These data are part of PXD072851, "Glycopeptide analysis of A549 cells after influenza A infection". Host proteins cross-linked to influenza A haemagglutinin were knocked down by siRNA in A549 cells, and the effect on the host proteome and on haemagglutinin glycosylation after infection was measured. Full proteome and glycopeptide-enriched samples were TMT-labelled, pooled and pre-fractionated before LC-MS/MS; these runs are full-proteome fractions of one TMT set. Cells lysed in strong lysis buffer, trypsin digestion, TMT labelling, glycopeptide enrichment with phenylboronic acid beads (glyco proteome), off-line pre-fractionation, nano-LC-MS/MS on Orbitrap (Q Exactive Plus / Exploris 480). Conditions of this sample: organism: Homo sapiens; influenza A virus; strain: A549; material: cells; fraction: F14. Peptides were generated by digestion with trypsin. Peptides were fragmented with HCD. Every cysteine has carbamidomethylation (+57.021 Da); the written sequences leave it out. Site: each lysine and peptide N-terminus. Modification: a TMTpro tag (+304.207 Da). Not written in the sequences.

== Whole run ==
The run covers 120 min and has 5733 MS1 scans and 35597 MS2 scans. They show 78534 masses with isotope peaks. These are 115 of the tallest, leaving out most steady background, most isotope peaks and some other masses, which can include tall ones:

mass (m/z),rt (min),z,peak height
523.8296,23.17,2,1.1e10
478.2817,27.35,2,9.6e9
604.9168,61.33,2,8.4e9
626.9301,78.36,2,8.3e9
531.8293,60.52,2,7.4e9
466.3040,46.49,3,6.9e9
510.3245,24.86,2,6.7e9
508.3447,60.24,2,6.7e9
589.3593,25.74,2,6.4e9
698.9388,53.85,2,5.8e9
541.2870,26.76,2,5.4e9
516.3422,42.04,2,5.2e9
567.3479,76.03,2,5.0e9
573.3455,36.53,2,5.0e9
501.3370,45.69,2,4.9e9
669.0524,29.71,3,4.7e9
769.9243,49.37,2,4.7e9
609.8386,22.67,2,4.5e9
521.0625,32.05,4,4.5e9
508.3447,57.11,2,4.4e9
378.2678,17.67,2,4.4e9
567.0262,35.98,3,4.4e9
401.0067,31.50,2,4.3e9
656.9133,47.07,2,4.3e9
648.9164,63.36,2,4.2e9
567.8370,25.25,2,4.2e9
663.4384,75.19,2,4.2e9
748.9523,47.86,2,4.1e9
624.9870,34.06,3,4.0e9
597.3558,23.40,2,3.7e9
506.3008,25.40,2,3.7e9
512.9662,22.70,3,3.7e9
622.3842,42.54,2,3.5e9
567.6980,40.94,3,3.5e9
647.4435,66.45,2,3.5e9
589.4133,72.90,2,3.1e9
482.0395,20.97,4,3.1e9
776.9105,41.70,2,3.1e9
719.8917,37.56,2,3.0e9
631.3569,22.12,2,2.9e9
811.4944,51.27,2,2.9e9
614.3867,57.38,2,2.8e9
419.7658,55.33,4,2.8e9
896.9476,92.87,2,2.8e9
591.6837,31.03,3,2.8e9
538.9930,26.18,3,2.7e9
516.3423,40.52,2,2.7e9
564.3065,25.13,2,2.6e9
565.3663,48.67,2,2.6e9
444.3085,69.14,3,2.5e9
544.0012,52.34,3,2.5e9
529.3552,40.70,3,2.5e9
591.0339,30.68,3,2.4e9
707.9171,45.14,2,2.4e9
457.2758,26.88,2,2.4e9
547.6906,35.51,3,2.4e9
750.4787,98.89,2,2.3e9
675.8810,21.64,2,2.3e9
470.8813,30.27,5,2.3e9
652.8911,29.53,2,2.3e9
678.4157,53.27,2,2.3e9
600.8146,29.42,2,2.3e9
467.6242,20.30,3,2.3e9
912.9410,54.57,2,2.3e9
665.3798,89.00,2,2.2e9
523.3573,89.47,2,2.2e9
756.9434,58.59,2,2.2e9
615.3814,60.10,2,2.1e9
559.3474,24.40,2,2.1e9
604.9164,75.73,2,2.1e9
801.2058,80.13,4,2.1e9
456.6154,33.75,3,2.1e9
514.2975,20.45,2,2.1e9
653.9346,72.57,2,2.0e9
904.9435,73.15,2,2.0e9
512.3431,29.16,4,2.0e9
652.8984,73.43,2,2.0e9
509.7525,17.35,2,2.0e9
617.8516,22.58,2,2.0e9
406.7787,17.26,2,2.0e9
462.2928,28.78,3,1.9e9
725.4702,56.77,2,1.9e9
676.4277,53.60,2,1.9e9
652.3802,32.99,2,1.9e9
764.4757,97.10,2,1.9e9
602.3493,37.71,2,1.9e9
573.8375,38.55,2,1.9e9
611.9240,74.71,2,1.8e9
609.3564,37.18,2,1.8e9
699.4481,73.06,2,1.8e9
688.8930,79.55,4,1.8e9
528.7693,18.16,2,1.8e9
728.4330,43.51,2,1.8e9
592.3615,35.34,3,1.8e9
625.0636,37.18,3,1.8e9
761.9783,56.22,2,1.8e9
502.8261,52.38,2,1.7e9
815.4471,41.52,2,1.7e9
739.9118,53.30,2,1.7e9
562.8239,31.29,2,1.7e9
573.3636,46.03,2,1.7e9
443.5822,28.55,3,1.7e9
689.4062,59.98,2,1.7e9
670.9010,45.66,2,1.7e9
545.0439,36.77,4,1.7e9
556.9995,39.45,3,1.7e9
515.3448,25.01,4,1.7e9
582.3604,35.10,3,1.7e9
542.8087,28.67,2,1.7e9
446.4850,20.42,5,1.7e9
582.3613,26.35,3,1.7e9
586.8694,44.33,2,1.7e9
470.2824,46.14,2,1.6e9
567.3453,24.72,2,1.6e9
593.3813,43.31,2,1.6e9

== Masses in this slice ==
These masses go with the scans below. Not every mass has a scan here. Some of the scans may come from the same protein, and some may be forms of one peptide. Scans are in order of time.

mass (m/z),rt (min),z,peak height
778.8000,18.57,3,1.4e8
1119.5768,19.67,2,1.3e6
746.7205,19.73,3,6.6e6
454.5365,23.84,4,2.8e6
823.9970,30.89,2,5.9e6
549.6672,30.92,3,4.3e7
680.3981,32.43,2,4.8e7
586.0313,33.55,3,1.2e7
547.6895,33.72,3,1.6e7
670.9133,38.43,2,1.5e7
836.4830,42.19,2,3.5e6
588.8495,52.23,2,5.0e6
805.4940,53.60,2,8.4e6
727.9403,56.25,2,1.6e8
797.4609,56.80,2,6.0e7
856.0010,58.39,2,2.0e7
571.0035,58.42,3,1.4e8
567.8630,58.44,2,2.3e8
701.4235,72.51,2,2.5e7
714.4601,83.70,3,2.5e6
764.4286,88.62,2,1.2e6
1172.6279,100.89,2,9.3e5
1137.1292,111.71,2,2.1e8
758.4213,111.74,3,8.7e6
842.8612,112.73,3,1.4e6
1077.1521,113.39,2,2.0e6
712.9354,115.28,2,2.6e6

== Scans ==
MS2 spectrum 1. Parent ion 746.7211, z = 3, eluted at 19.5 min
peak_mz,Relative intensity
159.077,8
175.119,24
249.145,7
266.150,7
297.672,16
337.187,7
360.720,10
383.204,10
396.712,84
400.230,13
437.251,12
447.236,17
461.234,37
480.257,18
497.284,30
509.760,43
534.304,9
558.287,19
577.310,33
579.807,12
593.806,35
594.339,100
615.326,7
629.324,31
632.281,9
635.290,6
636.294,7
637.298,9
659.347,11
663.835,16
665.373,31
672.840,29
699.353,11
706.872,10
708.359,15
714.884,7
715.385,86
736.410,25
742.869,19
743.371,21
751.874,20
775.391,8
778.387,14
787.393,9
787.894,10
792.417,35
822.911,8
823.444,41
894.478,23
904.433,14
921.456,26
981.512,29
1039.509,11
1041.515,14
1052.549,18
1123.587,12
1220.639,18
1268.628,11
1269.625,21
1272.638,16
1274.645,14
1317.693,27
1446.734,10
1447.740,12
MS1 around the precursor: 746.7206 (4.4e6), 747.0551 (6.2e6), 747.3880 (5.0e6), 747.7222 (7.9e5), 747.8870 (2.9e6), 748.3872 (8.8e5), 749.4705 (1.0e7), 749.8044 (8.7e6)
Putative peptide: RSEDEPPAASASAAPPPQR
Estimated confidence: secure, 99%
From: PRKC apoptosis WT1 regulator protein (PAWR, Q96IZ0)
Annotation:
mz,ion
159.077,AS internal
175.119,y1
249.145,y4^2+
266.150,PPA internal
297.672,y5^2+
337.187,PPAA internal
383.204,y3-NH3
396.712,b4^2+
400.230,y3
461.234,b5^2+
480.257,y4-NH3
497.284,y4
509.760,b6^2+
558.287,b7^2+
577.310,y5-NH3
593.806,b8^2+
594.339,y5
629.324,b9^2+
659.347,y14^2+
663.835,b10-H2O^2+
665.373,y6
672.840,b10^2+
699.353,b11-H2O^2+
708.359,b11^2+
736.410,y7
742.869,b12-H2O^2+
743.371,b12-H2O^2+ M+1
751.874,b12^2+
775.391,b4-NH3
778.387,b13-H2O^2+
787.393,b13^2+
787.894,b13^2+ M+1
792.417,b4
822.911,b14^2+
823.444,y8
894.478,y9
904.433,b5-NH3
921.456,b5
981.512,y10
1052.549,y11
1123.587,y12
1220.639,y13
1317.693,y14
1446.734,y15
1447.740,y15 M+1

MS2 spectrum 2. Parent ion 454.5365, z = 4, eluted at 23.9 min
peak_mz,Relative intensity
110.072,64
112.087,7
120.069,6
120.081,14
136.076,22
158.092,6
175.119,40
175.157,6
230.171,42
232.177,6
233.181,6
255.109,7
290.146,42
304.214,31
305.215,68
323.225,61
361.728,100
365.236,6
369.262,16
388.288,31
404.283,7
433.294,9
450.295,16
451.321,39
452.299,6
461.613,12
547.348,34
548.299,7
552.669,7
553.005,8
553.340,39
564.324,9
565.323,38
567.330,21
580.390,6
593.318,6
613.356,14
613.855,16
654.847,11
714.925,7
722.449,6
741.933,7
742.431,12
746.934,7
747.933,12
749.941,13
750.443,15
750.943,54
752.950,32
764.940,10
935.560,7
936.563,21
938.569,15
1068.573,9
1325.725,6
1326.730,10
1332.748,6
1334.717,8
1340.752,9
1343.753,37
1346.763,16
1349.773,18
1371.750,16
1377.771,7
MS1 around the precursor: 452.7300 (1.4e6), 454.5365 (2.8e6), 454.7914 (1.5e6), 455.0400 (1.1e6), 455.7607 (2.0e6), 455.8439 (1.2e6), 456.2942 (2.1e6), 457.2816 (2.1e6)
Putative peptide: KQIDDRK
Estimated confidence: favoured, 75%
From: DNA topoisomerase 2-alpha (TOP2A, P11388), if the peptide is right
Annotation:
mz,ion
112.087,R-NH3 immonium
304.214,y2^2+
305.215,cleaved tag
361.728,y3^2+
369.262,b1^2+
433.294,b2^2+
451.321,y1
547.348,b4^2+
722.449,y3

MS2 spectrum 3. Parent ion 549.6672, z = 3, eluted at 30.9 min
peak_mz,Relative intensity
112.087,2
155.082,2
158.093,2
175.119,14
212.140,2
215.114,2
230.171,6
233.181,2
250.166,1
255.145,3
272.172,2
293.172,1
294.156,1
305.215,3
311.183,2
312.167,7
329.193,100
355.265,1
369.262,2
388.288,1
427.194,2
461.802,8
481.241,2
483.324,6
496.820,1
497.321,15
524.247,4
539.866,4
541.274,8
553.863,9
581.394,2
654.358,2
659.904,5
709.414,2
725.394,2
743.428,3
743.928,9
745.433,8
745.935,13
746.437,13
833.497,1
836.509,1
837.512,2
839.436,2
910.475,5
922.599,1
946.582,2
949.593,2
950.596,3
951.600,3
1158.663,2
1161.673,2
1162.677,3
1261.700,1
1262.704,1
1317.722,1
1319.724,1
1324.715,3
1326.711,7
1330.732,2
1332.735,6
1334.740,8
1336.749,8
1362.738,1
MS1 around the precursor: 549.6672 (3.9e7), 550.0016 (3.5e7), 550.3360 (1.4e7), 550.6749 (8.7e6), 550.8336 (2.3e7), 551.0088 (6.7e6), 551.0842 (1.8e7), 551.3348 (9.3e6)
Putative peptide: KANAIPDGPR
Estimated confidence: secure, 99%
From: Tyrosine--tRNA ligase, mitochondrial (YARS2, Q9Y2Z4)
Annotation:
mz,ion
112.087,R-NH3 immonium
155.082,GP internal
158.093,y1-NH3
175.119,y1
255.145,y2-NH3
272.172,y2
305.215,cleaved tag
311.183,y3-H2O
312.167,y3-NH3
329.193,y3
369.262,b1^2+
427.194,y4-NH3
461.802,b3^2+
497.321,b4^2+
524.247,y5-NH3
541.274,y5
553.863,b5^2+
654.358,y6
659.904,b7^2+
725.394,y7
839.436,y8
910.475,y9
922.599,b3

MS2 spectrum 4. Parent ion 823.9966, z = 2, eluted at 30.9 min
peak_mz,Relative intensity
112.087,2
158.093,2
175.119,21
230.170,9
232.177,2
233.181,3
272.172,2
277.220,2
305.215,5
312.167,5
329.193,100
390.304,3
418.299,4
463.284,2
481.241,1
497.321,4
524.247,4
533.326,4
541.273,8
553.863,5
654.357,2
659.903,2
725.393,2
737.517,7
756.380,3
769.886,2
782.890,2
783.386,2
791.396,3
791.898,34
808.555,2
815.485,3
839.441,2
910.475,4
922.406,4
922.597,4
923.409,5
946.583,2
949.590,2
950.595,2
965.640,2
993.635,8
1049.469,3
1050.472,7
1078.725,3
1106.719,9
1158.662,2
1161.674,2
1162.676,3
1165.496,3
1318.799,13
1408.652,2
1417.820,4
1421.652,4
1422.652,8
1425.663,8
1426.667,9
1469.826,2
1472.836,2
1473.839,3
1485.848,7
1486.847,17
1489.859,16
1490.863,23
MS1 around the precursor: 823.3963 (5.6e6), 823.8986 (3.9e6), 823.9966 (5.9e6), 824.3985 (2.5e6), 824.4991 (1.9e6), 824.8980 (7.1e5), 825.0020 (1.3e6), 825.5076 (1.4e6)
The same neutral mass as scan 3, at another charge and at about the same time. Recurring here: that scan's y1, y2, y3, y5, y6, y7, y8 and y9.
Putative peptide: KANAIPDGPR
Estimated confidence: secure, 99%
From: Tyrosine--tRNA ligase, mitochondrial (YARS2, Q9Y2Z4)
Annotation:
mz,ion
112.087,R-NH3 immonium
158.093,y1-NH3
175.119,y1
272.172,y2
305.215,cleaved tag
312.167,y3-NH3
329.193,y3
524.247,y5-NH3
541.273,y5
553.863,b5^2+
654.357,y6
659.903,b7^2+
725.393,y7
737.517,b1
808.555,b2
815.485,p-NH3^2+
839.441,y8
910.475,y9
922.597,b3
965.640,a4
993.635,b4
1078.725,a5
1106.719,b5
1318.799,b7

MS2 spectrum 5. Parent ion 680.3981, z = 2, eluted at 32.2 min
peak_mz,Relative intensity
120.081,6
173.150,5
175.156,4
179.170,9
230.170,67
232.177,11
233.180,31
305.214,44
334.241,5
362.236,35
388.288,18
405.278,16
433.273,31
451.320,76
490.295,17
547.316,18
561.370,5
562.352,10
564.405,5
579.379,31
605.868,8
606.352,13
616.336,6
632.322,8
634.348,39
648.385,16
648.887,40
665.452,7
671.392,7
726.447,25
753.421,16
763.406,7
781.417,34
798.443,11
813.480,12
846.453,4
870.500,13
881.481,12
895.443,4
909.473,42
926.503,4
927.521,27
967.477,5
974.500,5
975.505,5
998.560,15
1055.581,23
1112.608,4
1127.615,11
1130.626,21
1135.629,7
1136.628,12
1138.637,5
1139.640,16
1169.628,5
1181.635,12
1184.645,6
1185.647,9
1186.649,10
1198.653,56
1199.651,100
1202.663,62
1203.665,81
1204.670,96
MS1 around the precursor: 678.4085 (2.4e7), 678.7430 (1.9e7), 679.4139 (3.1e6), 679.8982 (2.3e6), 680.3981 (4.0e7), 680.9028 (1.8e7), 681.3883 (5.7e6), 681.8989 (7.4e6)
Putative peptide: GAGGSFQK
Estimated confidence: secure, 99%
From: Secretory carrier-associated membrane protein 4 (SCAMP4, Q969E2)
Annotation:
mz,ion
120.081,F immonium
305.214,cleaved tag
334.241,a1
362.236,b1
405.278,a2
433.273,b2
451.320,y1
490.295,b3
547.316,b4
561.370,y2-H2O
562.352,y2-NH3
579.379,y2
606.352,a5
616.336,b5-H2O
634.348,b5
671.392,p-H2O^2+
726.447,y3
753.421,a6
763.406,b6-H2O
781.417,b6
813.480,y4
870.500,y5
881.481,a7
909.473,b7
927.521,y6
998.560,y7

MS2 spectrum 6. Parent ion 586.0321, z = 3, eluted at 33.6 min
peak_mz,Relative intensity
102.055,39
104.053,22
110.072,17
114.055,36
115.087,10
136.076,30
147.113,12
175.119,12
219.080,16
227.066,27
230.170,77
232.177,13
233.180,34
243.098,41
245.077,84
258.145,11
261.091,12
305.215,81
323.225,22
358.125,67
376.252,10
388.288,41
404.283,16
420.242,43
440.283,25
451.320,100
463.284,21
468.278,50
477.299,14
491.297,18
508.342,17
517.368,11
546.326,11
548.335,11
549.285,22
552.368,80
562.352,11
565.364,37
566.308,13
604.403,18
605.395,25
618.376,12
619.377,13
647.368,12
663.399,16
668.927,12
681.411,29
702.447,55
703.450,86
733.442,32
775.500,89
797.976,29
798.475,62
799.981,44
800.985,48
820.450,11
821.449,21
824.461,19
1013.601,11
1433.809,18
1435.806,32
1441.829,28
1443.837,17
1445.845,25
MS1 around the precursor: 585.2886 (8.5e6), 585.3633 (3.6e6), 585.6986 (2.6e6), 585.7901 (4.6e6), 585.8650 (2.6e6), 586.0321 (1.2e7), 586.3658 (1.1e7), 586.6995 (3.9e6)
Putative peptide: DEKPINK
Estimated confidence: secure, 99%
From: Mediator of RNA polymerase II transcription subunit 13 (MED13, Q9UHV7)
Annotation:
mz,ion
102.055,E immonium
305.215,cleaved tag
420.242,b1
451.320,y1
491.297,b3^2+
548.335,y2-NH3
549.285,b2
565.364,y2
604.403,y5^2+
668.927,y6^2+
775.500,y4

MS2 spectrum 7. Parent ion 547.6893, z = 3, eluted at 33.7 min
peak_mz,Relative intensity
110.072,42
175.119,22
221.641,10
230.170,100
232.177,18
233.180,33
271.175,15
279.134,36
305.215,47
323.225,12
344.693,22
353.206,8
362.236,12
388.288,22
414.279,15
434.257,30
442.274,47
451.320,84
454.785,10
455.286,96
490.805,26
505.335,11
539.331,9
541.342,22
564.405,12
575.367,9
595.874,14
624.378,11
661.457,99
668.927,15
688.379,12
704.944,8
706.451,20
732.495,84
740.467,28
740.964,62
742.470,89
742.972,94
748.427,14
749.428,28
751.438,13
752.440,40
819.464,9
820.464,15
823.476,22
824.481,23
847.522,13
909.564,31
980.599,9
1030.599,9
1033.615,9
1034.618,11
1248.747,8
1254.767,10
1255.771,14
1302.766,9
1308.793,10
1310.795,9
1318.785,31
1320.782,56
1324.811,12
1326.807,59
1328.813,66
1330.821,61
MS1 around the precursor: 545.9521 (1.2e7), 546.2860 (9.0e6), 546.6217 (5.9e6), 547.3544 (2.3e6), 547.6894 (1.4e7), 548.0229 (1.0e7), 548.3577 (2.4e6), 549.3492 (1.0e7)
Putative peptide: GKDAPIK
Estimated confidence: secure, 99%
From: Aprataxin (APTX, Q7Z2E3)
Annotation:
mz,ion
305.215,cleaved tag
362.236,b1
451.320,y1
455.286,b3^2+
490.805,b4^2+
539.331,b5^2+
564.405,y2
595.874,b6^2+
661.457,y3
732.495,y4
847.522,y5
909.564,b3
980.599,b4

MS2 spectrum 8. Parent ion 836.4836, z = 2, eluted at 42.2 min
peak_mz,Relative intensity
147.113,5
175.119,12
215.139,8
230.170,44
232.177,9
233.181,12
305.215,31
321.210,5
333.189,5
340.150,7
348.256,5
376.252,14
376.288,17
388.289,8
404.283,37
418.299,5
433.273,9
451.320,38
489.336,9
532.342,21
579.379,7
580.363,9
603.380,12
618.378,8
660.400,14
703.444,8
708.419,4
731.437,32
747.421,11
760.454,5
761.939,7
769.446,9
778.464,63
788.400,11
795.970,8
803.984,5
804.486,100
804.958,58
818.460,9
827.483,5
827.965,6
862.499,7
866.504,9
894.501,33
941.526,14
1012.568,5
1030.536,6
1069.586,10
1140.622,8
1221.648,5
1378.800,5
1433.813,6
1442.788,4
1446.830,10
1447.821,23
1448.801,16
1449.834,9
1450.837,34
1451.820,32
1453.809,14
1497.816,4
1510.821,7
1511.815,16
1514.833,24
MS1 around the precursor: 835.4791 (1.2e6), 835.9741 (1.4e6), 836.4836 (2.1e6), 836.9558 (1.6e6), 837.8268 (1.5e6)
Putative peptide: VQAGAYPTEK
Estimated confidence: secure, 99%
From: Neuroguidin (NGDN, Q8NEJ9)
Annotation:
mz,ion
305.215,cleaved tag
376.288,a1
404.283,b1
451.320,y1
532.342,b2
580.363,y2
603.380,b3
660.400,b4
703.444,a5
731.437,b5
760.454,y4-H2O
778.464,y4
827.483,p-H2O^2+
827.965,p-NH3^2+
866.504,a6
894.501,b6
941.526,y5
1012.568,y6
1069.586,y7
1140.622,y8
1221.648,b9

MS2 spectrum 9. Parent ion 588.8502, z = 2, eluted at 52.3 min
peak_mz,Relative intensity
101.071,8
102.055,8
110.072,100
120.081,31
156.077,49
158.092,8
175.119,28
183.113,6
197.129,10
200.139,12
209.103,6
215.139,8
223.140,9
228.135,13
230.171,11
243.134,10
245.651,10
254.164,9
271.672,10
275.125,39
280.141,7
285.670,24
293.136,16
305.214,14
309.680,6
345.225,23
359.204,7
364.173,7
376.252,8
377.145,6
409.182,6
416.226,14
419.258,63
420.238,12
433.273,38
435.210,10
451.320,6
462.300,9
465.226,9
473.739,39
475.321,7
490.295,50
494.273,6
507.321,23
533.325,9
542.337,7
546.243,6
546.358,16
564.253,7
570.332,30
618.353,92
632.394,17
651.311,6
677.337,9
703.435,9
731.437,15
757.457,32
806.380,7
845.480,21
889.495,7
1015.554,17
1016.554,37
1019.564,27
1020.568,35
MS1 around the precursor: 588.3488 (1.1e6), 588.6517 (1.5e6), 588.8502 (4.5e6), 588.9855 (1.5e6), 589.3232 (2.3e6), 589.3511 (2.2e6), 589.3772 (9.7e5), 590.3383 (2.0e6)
Putative peptide: DIVAEGLR
Estimated confidence: probable, 90%
From: Fas-activated serine/threonine kinase (FASTK, Q14296)
Annotation:
mz,ion
102.055,E immonium
158.092,y1-NH3
175.119,y1
305.214,cleaved tag
345.225,y3
420.238,b1
533.325,b2
632.394,b3
703.435,b4
757.457,y7
889.495,b6
Looks chimeric with: NAQLNIELEAAHH (3+, m/z 588.65): y1 156.077, y2 293.136, y3 364.173, y4 435.210, b2 490.295, y5 564.253, b3 618.353, y6 677.337, b4 731.437, y7 806.380, b5 845.480

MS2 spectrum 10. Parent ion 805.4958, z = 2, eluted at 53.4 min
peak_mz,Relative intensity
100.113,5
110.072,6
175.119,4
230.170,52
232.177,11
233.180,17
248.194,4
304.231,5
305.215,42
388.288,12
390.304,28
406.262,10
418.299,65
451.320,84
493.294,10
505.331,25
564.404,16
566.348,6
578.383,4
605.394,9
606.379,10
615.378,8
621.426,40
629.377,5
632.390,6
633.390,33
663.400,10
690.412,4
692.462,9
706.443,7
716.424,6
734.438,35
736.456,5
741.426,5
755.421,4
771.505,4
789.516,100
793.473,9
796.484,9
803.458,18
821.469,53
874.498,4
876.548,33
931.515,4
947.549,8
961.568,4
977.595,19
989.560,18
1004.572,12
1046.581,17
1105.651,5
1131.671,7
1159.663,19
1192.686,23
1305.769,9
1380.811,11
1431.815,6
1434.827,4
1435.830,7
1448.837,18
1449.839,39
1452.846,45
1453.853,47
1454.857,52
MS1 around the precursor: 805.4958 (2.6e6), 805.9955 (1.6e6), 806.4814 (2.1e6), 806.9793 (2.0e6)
Putative peptide: LSQTSPAGLK
Estimated confidence: secure, 99%
From: Integrator complex subunit 5 (INTS5, Q6P9B9)
Annotation:
mz,ion
305.215,cleaved tag
390.304,a1
418.299,b1
451.320,y1
505.331,b2
564.404,y2
605.394,a3
615.378,b3-H2O
621.426,y3
633.390,b3
692.462,y4
706.443,a4
716.424,b4-H2O
734.438,b4
789.516,y5
793.473,a5
796.484,p-H2O^2+
803.458,b5-H2O
821.469,b5
876.548,y6
961.568,a7
977.595,y7
989.560,b7
1046.581,b8
1105.651,y8
1131.671,a9
1159.663,b9
1192.686,y9

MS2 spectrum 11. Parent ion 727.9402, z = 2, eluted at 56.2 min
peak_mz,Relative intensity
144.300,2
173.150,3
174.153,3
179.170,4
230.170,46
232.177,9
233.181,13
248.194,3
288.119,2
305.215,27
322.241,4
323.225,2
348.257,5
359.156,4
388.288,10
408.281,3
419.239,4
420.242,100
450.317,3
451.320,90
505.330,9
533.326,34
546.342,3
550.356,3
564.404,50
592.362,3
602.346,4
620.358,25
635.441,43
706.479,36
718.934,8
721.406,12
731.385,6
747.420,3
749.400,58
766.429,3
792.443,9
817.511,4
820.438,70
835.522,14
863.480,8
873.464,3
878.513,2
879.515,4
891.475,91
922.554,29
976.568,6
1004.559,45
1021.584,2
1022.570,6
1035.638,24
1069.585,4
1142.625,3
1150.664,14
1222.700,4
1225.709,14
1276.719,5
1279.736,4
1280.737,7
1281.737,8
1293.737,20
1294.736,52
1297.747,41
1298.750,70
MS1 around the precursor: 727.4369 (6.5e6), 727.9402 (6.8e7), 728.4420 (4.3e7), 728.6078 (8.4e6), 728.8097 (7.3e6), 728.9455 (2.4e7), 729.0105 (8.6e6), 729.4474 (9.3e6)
Putative peptide: DISEAALK
Estimated confidence: secure, 99%
From: Small ribosomal subunit protein mS39 (PTCD3, Q96EY7)
Annotation:
mz,ion
288.119,SEA internal
305.215,cleaved tag
359.156,SEAA internal
420.242,b1
451.320,y1
505.330,a2
533.326,b2
564.404,y2
592.362,a3
602.346,b3-H2O
620.358,b3
635.441,y3
706.479,y4
718.934,p-H2O^2+
721.406,a4
731.385,b4-H2O
749.400,b4
792.443,a5
817.511,y5-H2O
820.438,b5
835.522,y5
863.480,a6
873.464,b6-H2O
891.475,b6
922.554,y6
976.568,a7
1004.559,b7
1035.638,y7

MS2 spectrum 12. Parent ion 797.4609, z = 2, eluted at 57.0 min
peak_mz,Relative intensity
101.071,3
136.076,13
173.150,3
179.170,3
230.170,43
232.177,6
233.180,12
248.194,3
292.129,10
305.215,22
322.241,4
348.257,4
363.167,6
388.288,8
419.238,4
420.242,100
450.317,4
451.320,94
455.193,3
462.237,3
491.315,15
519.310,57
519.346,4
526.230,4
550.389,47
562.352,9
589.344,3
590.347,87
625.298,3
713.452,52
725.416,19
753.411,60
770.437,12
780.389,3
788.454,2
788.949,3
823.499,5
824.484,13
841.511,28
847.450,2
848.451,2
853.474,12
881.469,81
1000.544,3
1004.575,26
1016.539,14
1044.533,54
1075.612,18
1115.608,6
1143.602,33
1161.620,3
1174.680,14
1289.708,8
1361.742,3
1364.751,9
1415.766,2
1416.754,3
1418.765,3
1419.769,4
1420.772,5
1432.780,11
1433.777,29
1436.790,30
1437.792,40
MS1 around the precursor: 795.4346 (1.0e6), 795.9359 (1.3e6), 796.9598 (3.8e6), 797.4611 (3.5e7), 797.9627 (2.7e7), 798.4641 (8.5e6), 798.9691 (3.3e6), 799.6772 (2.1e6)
Putative peptide: DVAYQYVK
Estimated confidence: secure, 99%
From: Single-stranded DNA-binding protein, mitochondrial (SSBP1, Q04837)
Annotation:
mz,ion
101.071,Q immonium
136.076,Y immonium
292.129,YQ internal
305.215,cleaved tag
363.167,AYQ internal
420.242,b1
451.320,y1
455.193,YQY internal
462.237,VAYQ internal
491.315,a2
519.310,b2
526.230,AYQY internal
550.389,y2
562.352,a3
590.347,b3
713.452,y3
725.416,a4
753.411,b4
788.454,p-H2O^2+
788.949,p-NH3^2+
823.499,y4-H2O
824.484,y4-NH3
841.511,y4
853.474,a5
881.469,b5
1004.575,y5
1016.539,a6
1044.533,b6
1075.612,y6
1115.608,a7
1143.602,b7
1174.680,y7

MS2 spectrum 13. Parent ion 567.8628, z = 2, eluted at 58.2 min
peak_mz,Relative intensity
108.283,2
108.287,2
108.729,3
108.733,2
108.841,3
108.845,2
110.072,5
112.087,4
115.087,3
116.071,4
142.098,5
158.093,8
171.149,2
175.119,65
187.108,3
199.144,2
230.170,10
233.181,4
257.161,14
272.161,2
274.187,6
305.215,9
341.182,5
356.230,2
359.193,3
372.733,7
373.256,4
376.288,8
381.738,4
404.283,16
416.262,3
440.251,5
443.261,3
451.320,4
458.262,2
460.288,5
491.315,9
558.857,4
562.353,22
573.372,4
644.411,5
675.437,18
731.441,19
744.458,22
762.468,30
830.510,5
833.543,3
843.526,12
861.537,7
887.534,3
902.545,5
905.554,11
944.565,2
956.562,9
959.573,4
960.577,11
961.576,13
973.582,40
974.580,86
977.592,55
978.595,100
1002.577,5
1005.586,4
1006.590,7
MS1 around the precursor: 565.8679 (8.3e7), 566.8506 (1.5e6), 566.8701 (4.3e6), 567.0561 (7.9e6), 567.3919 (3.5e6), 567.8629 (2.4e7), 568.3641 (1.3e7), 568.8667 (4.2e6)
Putative peptide: VSALSVVR
Estimated confidence: secure, 99%
From: Electrogenic aspartate/glutamate antiporter SLC25A13, mitochondrial (SLC25A13, Q9UJS0)
Annotation:
mz,ion
112.087,R-NH3 immonium
158.093,y1-NH3
175.119,y1
257.161,y2-NH3
272.161,SAL internal
274.187,y2
305.215,cleaved tag
356.230,y3-NH3
359.193,SALS internal
373.256,y3
376.288,a1
404.283,b1
443.261,y4-NH3
460.288,y4
491.315,b2
558.857,p-H2O^2+
562.353,b3
573.372,y5
644.411,y6
675.437,b4
731.441,y7
744.458,b5-H2O
762.468,b5
833.543,a6
843.526,b6-H2O
861.537,b6

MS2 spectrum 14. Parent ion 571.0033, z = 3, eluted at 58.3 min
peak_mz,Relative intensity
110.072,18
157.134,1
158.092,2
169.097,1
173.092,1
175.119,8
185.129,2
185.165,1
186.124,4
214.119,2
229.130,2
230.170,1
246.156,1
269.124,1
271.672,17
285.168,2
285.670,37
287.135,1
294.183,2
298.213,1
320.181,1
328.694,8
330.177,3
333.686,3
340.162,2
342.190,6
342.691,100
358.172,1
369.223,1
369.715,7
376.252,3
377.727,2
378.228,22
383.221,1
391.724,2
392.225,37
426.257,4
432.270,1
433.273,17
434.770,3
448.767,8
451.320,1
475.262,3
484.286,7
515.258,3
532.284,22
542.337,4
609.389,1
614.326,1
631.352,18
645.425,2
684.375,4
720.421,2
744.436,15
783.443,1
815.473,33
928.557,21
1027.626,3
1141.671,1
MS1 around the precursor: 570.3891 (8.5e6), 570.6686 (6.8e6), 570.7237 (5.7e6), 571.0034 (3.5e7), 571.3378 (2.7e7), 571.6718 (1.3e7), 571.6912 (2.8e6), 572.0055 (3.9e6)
Putative peptide: AGHNVIALVGGATAR
Estimated confidence: secure, 99%
From: Tyrosine--tRNA ligase, mitochondrial (YARS2, Q9Y2Z4)
Annotation:
mz,ion
110.072,H immonium
157.134,IA-CO internal
158.092,y1-NH3
173.092,AT internal
175.119,y1
185.129,IA internal
186.124,NV-CO internal
214.119,NV internal
229.130,y2-NH3
246.156,y2
285.670,b3^2+
287.135,GGAT internal
298.213,IAL internal
330.177,y3-NH3
333.686,b4-H2O^2+
342.691,b4^2+
376.252,b1
383.221,b5-H2O^2+
392.225,b5^2+
433.273,b2
448.767,b6^2+
475.262,y5
484.286,b7^2+
515.258,y6-NH3
532.284,y6
542.337,a3
614.326,y7-NH3
631.352,y7
684.375,b4
744.436,y8
783.443,b5
815.473,y9
928.557,y10
1027.626,y11
1141.671,y12

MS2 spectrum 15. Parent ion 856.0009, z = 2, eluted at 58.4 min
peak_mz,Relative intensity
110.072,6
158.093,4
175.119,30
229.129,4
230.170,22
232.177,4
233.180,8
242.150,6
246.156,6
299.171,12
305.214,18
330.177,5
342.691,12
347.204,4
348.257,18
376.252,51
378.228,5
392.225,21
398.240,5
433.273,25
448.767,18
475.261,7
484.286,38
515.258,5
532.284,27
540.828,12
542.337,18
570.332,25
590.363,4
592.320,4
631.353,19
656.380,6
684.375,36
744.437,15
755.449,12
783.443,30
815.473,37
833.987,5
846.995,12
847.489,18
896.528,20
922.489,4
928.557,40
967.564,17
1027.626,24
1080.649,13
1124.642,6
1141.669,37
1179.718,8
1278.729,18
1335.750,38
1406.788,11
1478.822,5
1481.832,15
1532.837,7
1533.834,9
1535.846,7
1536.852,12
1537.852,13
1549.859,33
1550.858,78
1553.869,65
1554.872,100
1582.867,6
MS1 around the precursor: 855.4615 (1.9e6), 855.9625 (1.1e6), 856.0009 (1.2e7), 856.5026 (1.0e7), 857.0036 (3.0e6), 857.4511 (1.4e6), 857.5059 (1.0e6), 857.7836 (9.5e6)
The same neutral mass as scan 14, at another charge and at about the same time. Shared peaks include that scan's y5, y6, y7, y8, y9, y10, y11 and y12.
Putative peptide: AGHNVIALVGGATAR
Estimated confidence: secure, 99%
From: Tyrosine--tRNA ligase, mitochondrial (YARS2, Q9Y2Z4)
Annotation:
mz,ion
110.072,H immonium
158.093,y1-NH3
175.119,y1
229.129,y2-NH3
246.156,y2
305.214,cleaved tag
330.177,y3-NH3
347.204,y3
348.257,a1
376.252,b1
398.240,NVIA internal
433.273,b2
475.261,y5
484.286,b7^2+
515.258,y6-NH3
532.284,y6
540.828,b8^2+
542.337,a3
570.332,b3
590.363,b9^2+
631.353,y7
656.380,a4
684.375,b4
744.437,y8
755.449,a5
783.443,b5
815.473,y9
846.995,p-H2O^2+
847.489,p-NH3^2+
896.528,b6
928.557,y10
967.564,b7
1027.626,y11
1080.649,b8
1124.642,y12-NH3
1141.669,y12
1179.718,b9
1278.729,y13
1335.750,y14

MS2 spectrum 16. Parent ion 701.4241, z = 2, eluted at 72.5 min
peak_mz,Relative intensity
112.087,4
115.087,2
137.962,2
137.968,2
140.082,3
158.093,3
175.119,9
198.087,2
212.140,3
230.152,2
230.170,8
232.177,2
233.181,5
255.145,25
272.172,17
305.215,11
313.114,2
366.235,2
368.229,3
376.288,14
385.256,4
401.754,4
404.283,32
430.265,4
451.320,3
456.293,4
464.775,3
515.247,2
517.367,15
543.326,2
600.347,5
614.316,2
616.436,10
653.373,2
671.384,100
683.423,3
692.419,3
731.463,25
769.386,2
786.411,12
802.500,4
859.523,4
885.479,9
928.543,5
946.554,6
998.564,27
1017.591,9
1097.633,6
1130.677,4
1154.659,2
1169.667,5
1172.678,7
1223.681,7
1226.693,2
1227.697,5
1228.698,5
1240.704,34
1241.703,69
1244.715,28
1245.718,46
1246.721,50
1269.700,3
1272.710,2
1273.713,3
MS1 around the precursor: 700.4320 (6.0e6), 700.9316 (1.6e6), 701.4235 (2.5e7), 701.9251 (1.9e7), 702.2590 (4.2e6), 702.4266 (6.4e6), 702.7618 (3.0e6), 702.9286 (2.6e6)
Putative peptide: VLVDAGSALPR
Estimated confidence: secure, 99%
From: Constitutive coactivator of PPAR-gamma-like protein 2 (FAM120C, Q9NX05)
Annotation:
mz,ion
112.087,R-NH3 immonium
158.093,y1-NH3
175.119,y1
255.145,y2-NH3
272.172,y2
305.215,cleaved tag
368.229,y3-NH3
376.288,a1
385.256,y3
404.283,b1
456.293,y4
517.367,b2
543.326,y5
600.347,y6
616.436,b3
653.373,y7-H2O
671.384,y7
692.419,p-H2O^2+
731.463,b4
769.386,y8-NH3
786.411,y8
802.500,b5
859.523,b6
885.479,y9
928.543,b7-H2O
946.554,b7
998.564,y10
1017.591,b8
1130.677,b9

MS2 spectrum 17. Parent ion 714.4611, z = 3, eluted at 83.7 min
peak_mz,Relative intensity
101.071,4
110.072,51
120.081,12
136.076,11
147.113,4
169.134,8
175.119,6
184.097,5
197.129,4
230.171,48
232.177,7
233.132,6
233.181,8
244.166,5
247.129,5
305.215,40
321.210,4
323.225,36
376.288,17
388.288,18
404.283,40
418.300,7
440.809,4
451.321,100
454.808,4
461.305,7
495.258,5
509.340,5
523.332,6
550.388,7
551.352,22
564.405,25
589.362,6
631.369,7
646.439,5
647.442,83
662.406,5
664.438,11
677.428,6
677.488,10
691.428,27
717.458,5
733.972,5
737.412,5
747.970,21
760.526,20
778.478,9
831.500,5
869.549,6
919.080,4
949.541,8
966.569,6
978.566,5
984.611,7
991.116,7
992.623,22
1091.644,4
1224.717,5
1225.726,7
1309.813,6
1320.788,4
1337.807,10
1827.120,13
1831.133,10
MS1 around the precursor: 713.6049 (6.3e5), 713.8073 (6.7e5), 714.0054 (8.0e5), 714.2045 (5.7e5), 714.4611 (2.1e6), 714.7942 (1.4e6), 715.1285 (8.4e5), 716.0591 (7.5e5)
Putative peptide: VFLNGNKLPVK
Estimated confidence: secure, 99%
From: DNA topoisomerase 2-alpha (TOP2A, P11388)
Annotation:
mz,ion
120.081,F immonium
169.134,PV-CO internal
197.129,PV internal
305.215,cleaved tag
376.288,a1
404.283,b1
451.321,y1
550.388,y2
551.352,b2
647.442,y3
664.438,b3
691.428,b7^2+
717.458,GNKL internal
747.970,b8^2+
760.526,y4
778.478,b4
869.549,y10^2+
949.541,b6

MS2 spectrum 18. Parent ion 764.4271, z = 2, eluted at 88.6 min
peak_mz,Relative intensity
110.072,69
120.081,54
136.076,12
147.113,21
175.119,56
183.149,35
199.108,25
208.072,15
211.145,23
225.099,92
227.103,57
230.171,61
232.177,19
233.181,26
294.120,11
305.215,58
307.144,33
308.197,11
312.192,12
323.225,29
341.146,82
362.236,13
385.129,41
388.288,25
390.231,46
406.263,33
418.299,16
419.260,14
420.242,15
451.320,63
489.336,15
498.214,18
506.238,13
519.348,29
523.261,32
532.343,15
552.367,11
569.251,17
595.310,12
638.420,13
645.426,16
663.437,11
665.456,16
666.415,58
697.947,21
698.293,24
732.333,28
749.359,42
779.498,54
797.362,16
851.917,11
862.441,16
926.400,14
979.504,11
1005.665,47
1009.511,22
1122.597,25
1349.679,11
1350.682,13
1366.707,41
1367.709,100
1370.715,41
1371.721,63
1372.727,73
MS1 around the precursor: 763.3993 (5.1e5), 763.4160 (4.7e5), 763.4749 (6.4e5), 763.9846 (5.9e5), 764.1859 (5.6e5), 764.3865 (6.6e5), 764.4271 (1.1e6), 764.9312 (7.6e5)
Putative peptide: TLFIPENSFR
Estimated confidence: secure, 99%
From: Histone-lysine N-methyltransferase ASH1L (ASH1L, Q9NR48)
Annotation:
mz,ion
120.081,F immonium
175.119,y1
305.215,cleaved tag
341.146,PEN internal
406.263,b1
506.238,y4-NH3
519.348,b2
523.261,y4
638.420,a3
666.415,b3
732.333,y6-NH3
749.359,y6
779.498,b4
862.441,y7
1009.511,y8
1122.597,y9

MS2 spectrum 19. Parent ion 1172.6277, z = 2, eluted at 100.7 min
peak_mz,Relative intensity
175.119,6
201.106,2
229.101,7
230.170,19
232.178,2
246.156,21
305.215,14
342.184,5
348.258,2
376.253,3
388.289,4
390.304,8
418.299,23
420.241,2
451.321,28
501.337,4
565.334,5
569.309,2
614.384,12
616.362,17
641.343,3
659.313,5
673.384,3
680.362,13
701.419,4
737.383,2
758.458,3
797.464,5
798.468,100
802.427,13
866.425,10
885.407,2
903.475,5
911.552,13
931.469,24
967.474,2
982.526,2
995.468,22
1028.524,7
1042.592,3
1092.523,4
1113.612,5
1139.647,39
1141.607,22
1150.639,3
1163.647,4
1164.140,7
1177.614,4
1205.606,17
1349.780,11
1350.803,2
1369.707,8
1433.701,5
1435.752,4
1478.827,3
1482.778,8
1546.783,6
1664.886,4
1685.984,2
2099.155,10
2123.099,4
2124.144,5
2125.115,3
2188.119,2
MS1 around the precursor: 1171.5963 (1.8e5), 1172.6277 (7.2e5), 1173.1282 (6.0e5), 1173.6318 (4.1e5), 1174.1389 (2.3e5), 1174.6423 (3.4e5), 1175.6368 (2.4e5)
Putative peptide: LM[+15.9949]DGEEPLPMLPSYK
Estimated confidence: secure, 99%
From: DNA topoisomerase 2-alpha (TOP2A, P11388)
Annotation:
mz,ion
201.106,PM-CO internal
229.101,PM internal
305.215,cleaved tag
342.184,LPM internal
390.304,a1
418.299,b1
451.321,y1
501.337,b2-CH4SO
565.334,b2
614.384,y2
616.362,b3-CH4SO
673.384,b4-CH4SO
680.362,b3
701.419,y3
737.383,b4
798.468,y4
802.427,b5-CH4SO
866.425,b5
911.552,y5
931.469,b6-CH4SO
967.474,a6
995.468,b6
1028.524,b7-CH4SO
1042.592,y6
1092.523,b7
1139.647,y7
1141.607,b8-CH4SO
1177.614,a8
1205.606,b8
1349.780,y9
1369.707,b10-CH4SO
1433.701,b10
1478.827,y10
1482.778,b11-CH4SO
1546.783,b11
1664.886,y12
Looks chimeric with: FTSLRPLLGGIPESGGPDAR (2+, m/z 1172.66): y1 175.119, y2 246.156, y7 659.313, y9 885.407, y15 1435.752, b13 1685.984, b18 2099.155

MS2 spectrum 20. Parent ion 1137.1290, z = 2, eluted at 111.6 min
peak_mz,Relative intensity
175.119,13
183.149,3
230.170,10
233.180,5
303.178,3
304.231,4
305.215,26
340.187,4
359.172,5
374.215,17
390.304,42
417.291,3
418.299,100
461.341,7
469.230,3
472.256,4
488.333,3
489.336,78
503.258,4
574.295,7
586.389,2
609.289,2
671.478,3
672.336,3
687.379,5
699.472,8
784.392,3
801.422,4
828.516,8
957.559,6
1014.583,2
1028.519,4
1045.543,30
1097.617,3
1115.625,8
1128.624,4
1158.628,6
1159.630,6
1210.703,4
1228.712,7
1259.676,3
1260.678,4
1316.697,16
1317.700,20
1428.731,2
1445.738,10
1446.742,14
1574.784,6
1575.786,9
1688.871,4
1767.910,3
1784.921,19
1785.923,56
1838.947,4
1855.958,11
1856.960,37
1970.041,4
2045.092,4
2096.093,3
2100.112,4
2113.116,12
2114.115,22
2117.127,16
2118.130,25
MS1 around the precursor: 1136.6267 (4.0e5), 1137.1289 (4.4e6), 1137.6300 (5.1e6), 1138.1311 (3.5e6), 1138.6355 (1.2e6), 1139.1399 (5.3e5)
Putative peptide: IAPLEEGTLPFNLAEAQR
Estimated confidence: secure, 99%
From: Electrogenic aspartate/glutamate antiporter SLC25A13, mitochondrial (SLC25A13, Q9UJS0)
Annotation:
mz,ion
175.119,y1
303.178,y2
305.215,cleaved tag
340.187,PLE internal
359.172,PFN internal
374.215,y3
390.304,a1
418.299,b1
461.341,a2
469.230,PLEE internal
472.256,LPFN internal
489.336,b2
503.258,y4
574.295,y5
586.389,b3
671.478,a4
672.336,PFNLAE internal
687.379,y6
699.472,b4
784.392,y7-NH3
801.422,y7
828.516,b5
957.559,b6
1014.583,b7
1028.519,y9-NH3
1045.543,y9
1097.617,b8-H2O
1115.625,b8
1128.624,p-NH3^2+
1158.628,y10
1159.630,y10 M+1
1210.703,b9-H2O
1228.712,b9
1259.676,y11
1260.678,y11 M+1
1316.697,y12
1317.700,y12 M+1
1445.738,y13
1446.742,y13 M+1
1574.784,y14
1575.786,y14 M+1
1784.921,y16
1855.958,y17

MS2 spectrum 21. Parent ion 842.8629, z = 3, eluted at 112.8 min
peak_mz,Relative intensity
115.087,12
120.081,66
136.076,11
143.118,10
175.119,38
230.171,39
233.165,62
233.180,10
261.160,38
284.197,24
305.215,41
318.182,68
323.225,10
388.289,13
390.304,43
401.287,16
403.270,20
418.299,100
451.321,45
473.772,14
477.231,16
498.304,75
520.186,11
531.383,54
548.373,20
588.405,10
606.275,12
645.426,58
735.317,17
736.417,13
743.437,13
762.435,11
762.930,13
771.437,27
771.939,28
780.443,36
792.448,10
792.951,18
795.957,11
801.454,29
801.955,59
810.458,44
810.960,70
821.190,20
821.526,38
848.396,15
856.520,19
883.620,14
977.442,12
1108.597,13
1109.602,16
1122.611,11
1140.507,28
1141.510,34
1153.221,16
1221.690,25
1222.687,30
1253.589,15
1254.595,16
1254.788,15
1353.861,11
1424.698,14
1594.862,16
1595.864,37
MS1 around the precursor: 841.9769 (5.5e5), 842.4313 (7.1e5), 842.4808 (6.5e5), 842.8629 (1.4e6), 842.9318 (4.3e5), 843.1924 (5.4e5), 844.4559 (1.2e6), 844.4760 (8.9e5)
Putative peptide: IINPM[+15.9949]GLLVEELKK selected as M+1
Estimated confidence: secure, 99%
From: Large ribosomal subunit protein mL44 (MRPL44, Q9H9J2)
Annotation:
mz,ion
305.215,cleaved tag
390.304,a1
418.299,b1
451.321,y1
531.383,b2
645.426,b3
821.190,p-CH4SO^3+
821.526,p-CH4SO^3+ M+1
883.620,y2
1254.788,y5
1353.861,y6

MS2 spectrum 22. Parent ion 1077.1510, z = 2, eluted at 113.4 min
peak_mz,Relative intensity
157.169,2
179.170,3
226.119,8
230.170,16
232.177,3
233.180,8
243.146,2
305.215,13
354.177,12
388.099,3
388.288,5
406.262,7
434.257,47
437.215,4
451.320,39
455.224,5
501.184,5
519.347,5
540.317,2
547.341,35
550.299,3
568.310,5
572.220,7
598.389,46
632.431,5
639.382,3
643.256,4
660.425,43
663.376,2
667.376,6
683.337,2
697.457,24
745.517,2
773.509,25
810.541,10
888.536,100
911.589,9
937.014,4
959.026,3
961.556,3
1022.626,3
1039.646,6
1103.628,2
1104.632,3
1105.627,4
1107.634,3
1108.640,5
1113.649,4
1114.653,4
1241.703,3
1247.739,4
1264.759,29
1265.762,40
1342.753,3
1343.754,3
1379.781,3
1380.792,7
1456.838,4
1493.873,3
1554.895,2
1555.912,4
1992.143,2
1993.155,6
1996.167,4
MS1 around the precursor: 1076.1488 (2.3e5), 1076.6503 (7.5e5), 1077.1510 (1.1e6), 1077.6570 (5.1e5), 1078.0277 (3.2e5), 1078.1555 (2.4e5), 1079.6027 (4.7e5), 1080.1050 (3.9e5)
Putative peptide: ELLLDPQQTLVFK selected as M+1
Estimated confidence: secure, 99%
From: C2 domain-containing protein 3 (C2CD3, Q4AC94)
Annotation:
mz,ion
226.119,PQ internal
305.215,cleaved tag
354.177,PQQ internal
406.262,a1
434.257,b1
451.320,y1
455.224,PQQT internal
519.347,a2
547.341,b2
568.310,PQQTL internal
598.389,y2
632.431,a3
660.425,b3
667.376,PQQTLV internal
697.457,y3
745.517,a4
773.509,b4
810.541,y4
888.536,b5
911.589,y5
1022.626,y6-NH3
1039.646,y6
1113.649,b7
1114.653,b7 M+1
1241.703,b8
1247.739,y8-NH3
1264.759,y8
1265.762,y8 M+1
1342.753,b9
1343.754,b9 M+1
1379.781,y9
1380.792,y9 M+1
1554.895,b11

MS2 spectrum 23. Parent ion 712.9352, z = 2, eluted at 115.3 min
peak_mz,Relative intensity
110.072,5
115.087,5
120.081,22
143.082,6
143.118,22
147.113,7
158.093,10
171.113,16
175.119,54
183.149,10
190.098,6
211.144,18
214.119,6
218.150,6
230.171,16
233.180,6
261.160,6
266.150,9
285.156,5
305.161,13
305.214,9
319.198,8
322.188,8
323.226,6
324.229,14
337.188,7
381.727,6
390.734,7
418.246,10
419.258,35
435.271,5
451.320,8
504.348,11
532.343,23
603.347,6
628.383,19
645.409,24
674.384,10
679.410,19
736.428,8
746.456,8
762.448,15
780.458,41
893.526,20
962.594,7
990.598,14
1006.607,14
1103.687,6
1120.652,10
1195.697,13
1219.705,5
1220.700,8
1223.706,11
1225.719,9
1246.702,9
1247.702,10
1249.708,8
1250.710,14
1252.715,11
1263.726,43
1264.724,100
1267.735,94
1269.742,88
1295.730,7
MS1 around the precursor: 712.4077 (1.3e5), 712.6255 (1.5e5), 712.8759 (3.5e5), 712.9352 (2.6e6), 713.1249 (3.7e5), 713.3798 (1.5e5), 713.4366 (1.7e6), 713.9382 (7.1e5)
Putative peptide: NIFTPLLFR
Estimated confidence: secure, 99%
From: Transmembrane protein 161B (TMEM161B, Q8NDZ6)
Annotation:
mz,ion
120.081,F immonium
158.093,y1-NH3
175.119,y1
305.161,y2-NH3
305.214,cleaved tag
322.188,y2
324.229,PLL internal
418.246,y3-NH3
419.258,b1
435.271,y3
504.348,a2
532.343,b2
628.383,y5-NH3
645.409,y5
679.410,b3
746.456,y6
762.448,b4-H2O
780.458,b4
893.526,y7
962.594,a6
990.598,b6
1006.607,y8
1103.687,b7

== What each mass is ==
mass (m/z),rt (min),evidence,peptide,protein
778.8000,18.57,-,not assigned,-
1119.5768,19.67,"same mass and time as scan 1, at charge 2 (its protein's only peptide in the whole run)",RSEDEPPAASASAAPPPQR,PAWR (rests on one peptide)
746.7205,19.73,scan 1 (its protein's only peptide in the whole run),RSEDEPPAASASAAPPPQR,PAWR (rests on one peptide)
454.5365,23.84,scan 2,KQIDDRK (uncertain),"TOP2A, if the peptide is right"
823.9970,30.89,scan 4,KANAIPDGPR,YARS2
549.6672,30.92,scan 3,KANAIPDGPR,YARS2
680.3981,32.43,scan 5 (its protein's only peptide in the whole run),GAGGSFQK,SCAMP4 (rests on one peptide)
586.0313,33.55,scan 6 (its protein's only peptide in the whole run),DEKPINK,MED13 (rests on one peptide)
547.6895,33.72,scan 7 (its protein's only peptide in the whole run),GKDAPIK,APTX (rests on one peptide)
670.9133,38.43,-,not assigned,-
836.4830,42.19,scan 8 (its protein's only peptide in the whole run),VQAGAYPTEK,NGDN (rests on one peptide)
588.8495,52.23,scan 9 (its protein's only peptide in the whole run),DIVAEGLR,FASTK (rests on one peptide)
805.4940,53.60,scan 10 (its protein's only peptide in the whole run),LSQTSPAGLK,INTS5 (rests on one peptide)
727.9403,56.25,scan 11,DISEAALK,PTCD3
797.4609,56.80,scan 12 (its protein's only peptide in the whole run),DVAYQYVK,SSBP1 (rests on one peptide)
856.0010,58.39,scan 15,AGHNVIALVGGATAR,YARS2
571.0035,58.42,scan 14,AGHNVIALVGGATAR,YARS2
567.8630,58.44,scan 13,VSALSVVR,SLC25A13
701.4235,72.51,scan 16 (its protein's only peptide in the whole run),VLVDAGSALPR,FAM120C (rests on one peptide)
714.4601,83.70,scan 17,VFLNGNKLPVK,TOP2A
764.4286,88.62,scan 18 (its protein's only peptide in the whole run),TLFIPENSFR,ASH1L (rests on one peptide)
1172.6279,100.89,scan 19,LM[+15.9949]DGEEPLPMLPSYK,TOP2A
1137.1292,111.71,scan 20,IAPLEEGTLPFNLAEAQR,SLC25A13
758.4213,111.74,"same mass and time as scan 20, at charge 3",IAPLEEGTLPFNLAEAQR,SLC25A13
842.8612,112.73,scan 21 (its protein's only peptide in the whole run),IINPM[+15.9949]GLLVEELKK selected as M+1,MRPL44 (rests on one peptide)
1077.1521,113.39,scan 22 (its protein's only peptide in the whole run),ELLLDPQQTLVFK selected as M+1,C2CD3 (rests on one peptide)
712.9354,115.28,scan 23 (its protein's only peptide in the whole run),NIFTPLLFR,TMEM161B (rests on one peptide)

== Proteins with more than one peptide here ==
- Scans 3, 4, 14 and 15: 2 peptides of Tyrosine--tRNA ligase, mitochondrial (YARS2, Q9Y2Z4). These scans cover residues 104-118 and 415-424 of its 477 residues.
- Scans 13 and 20: 2 peptides of Electrogenic aspartate/glutamate antiporter SLC25A13, mitochondrial (SLC25A13, Q9UJS0). These scans cover residues 293-310 and 468-475 of its 675 residues.
- Scans 17 and 19: 2 peptides of DNA topoisomerase 2-alpha (TOP2A, P11388). These scans cover residues 255-265 and 879-893 of its 1531 residues. Scan 2 may belong here too.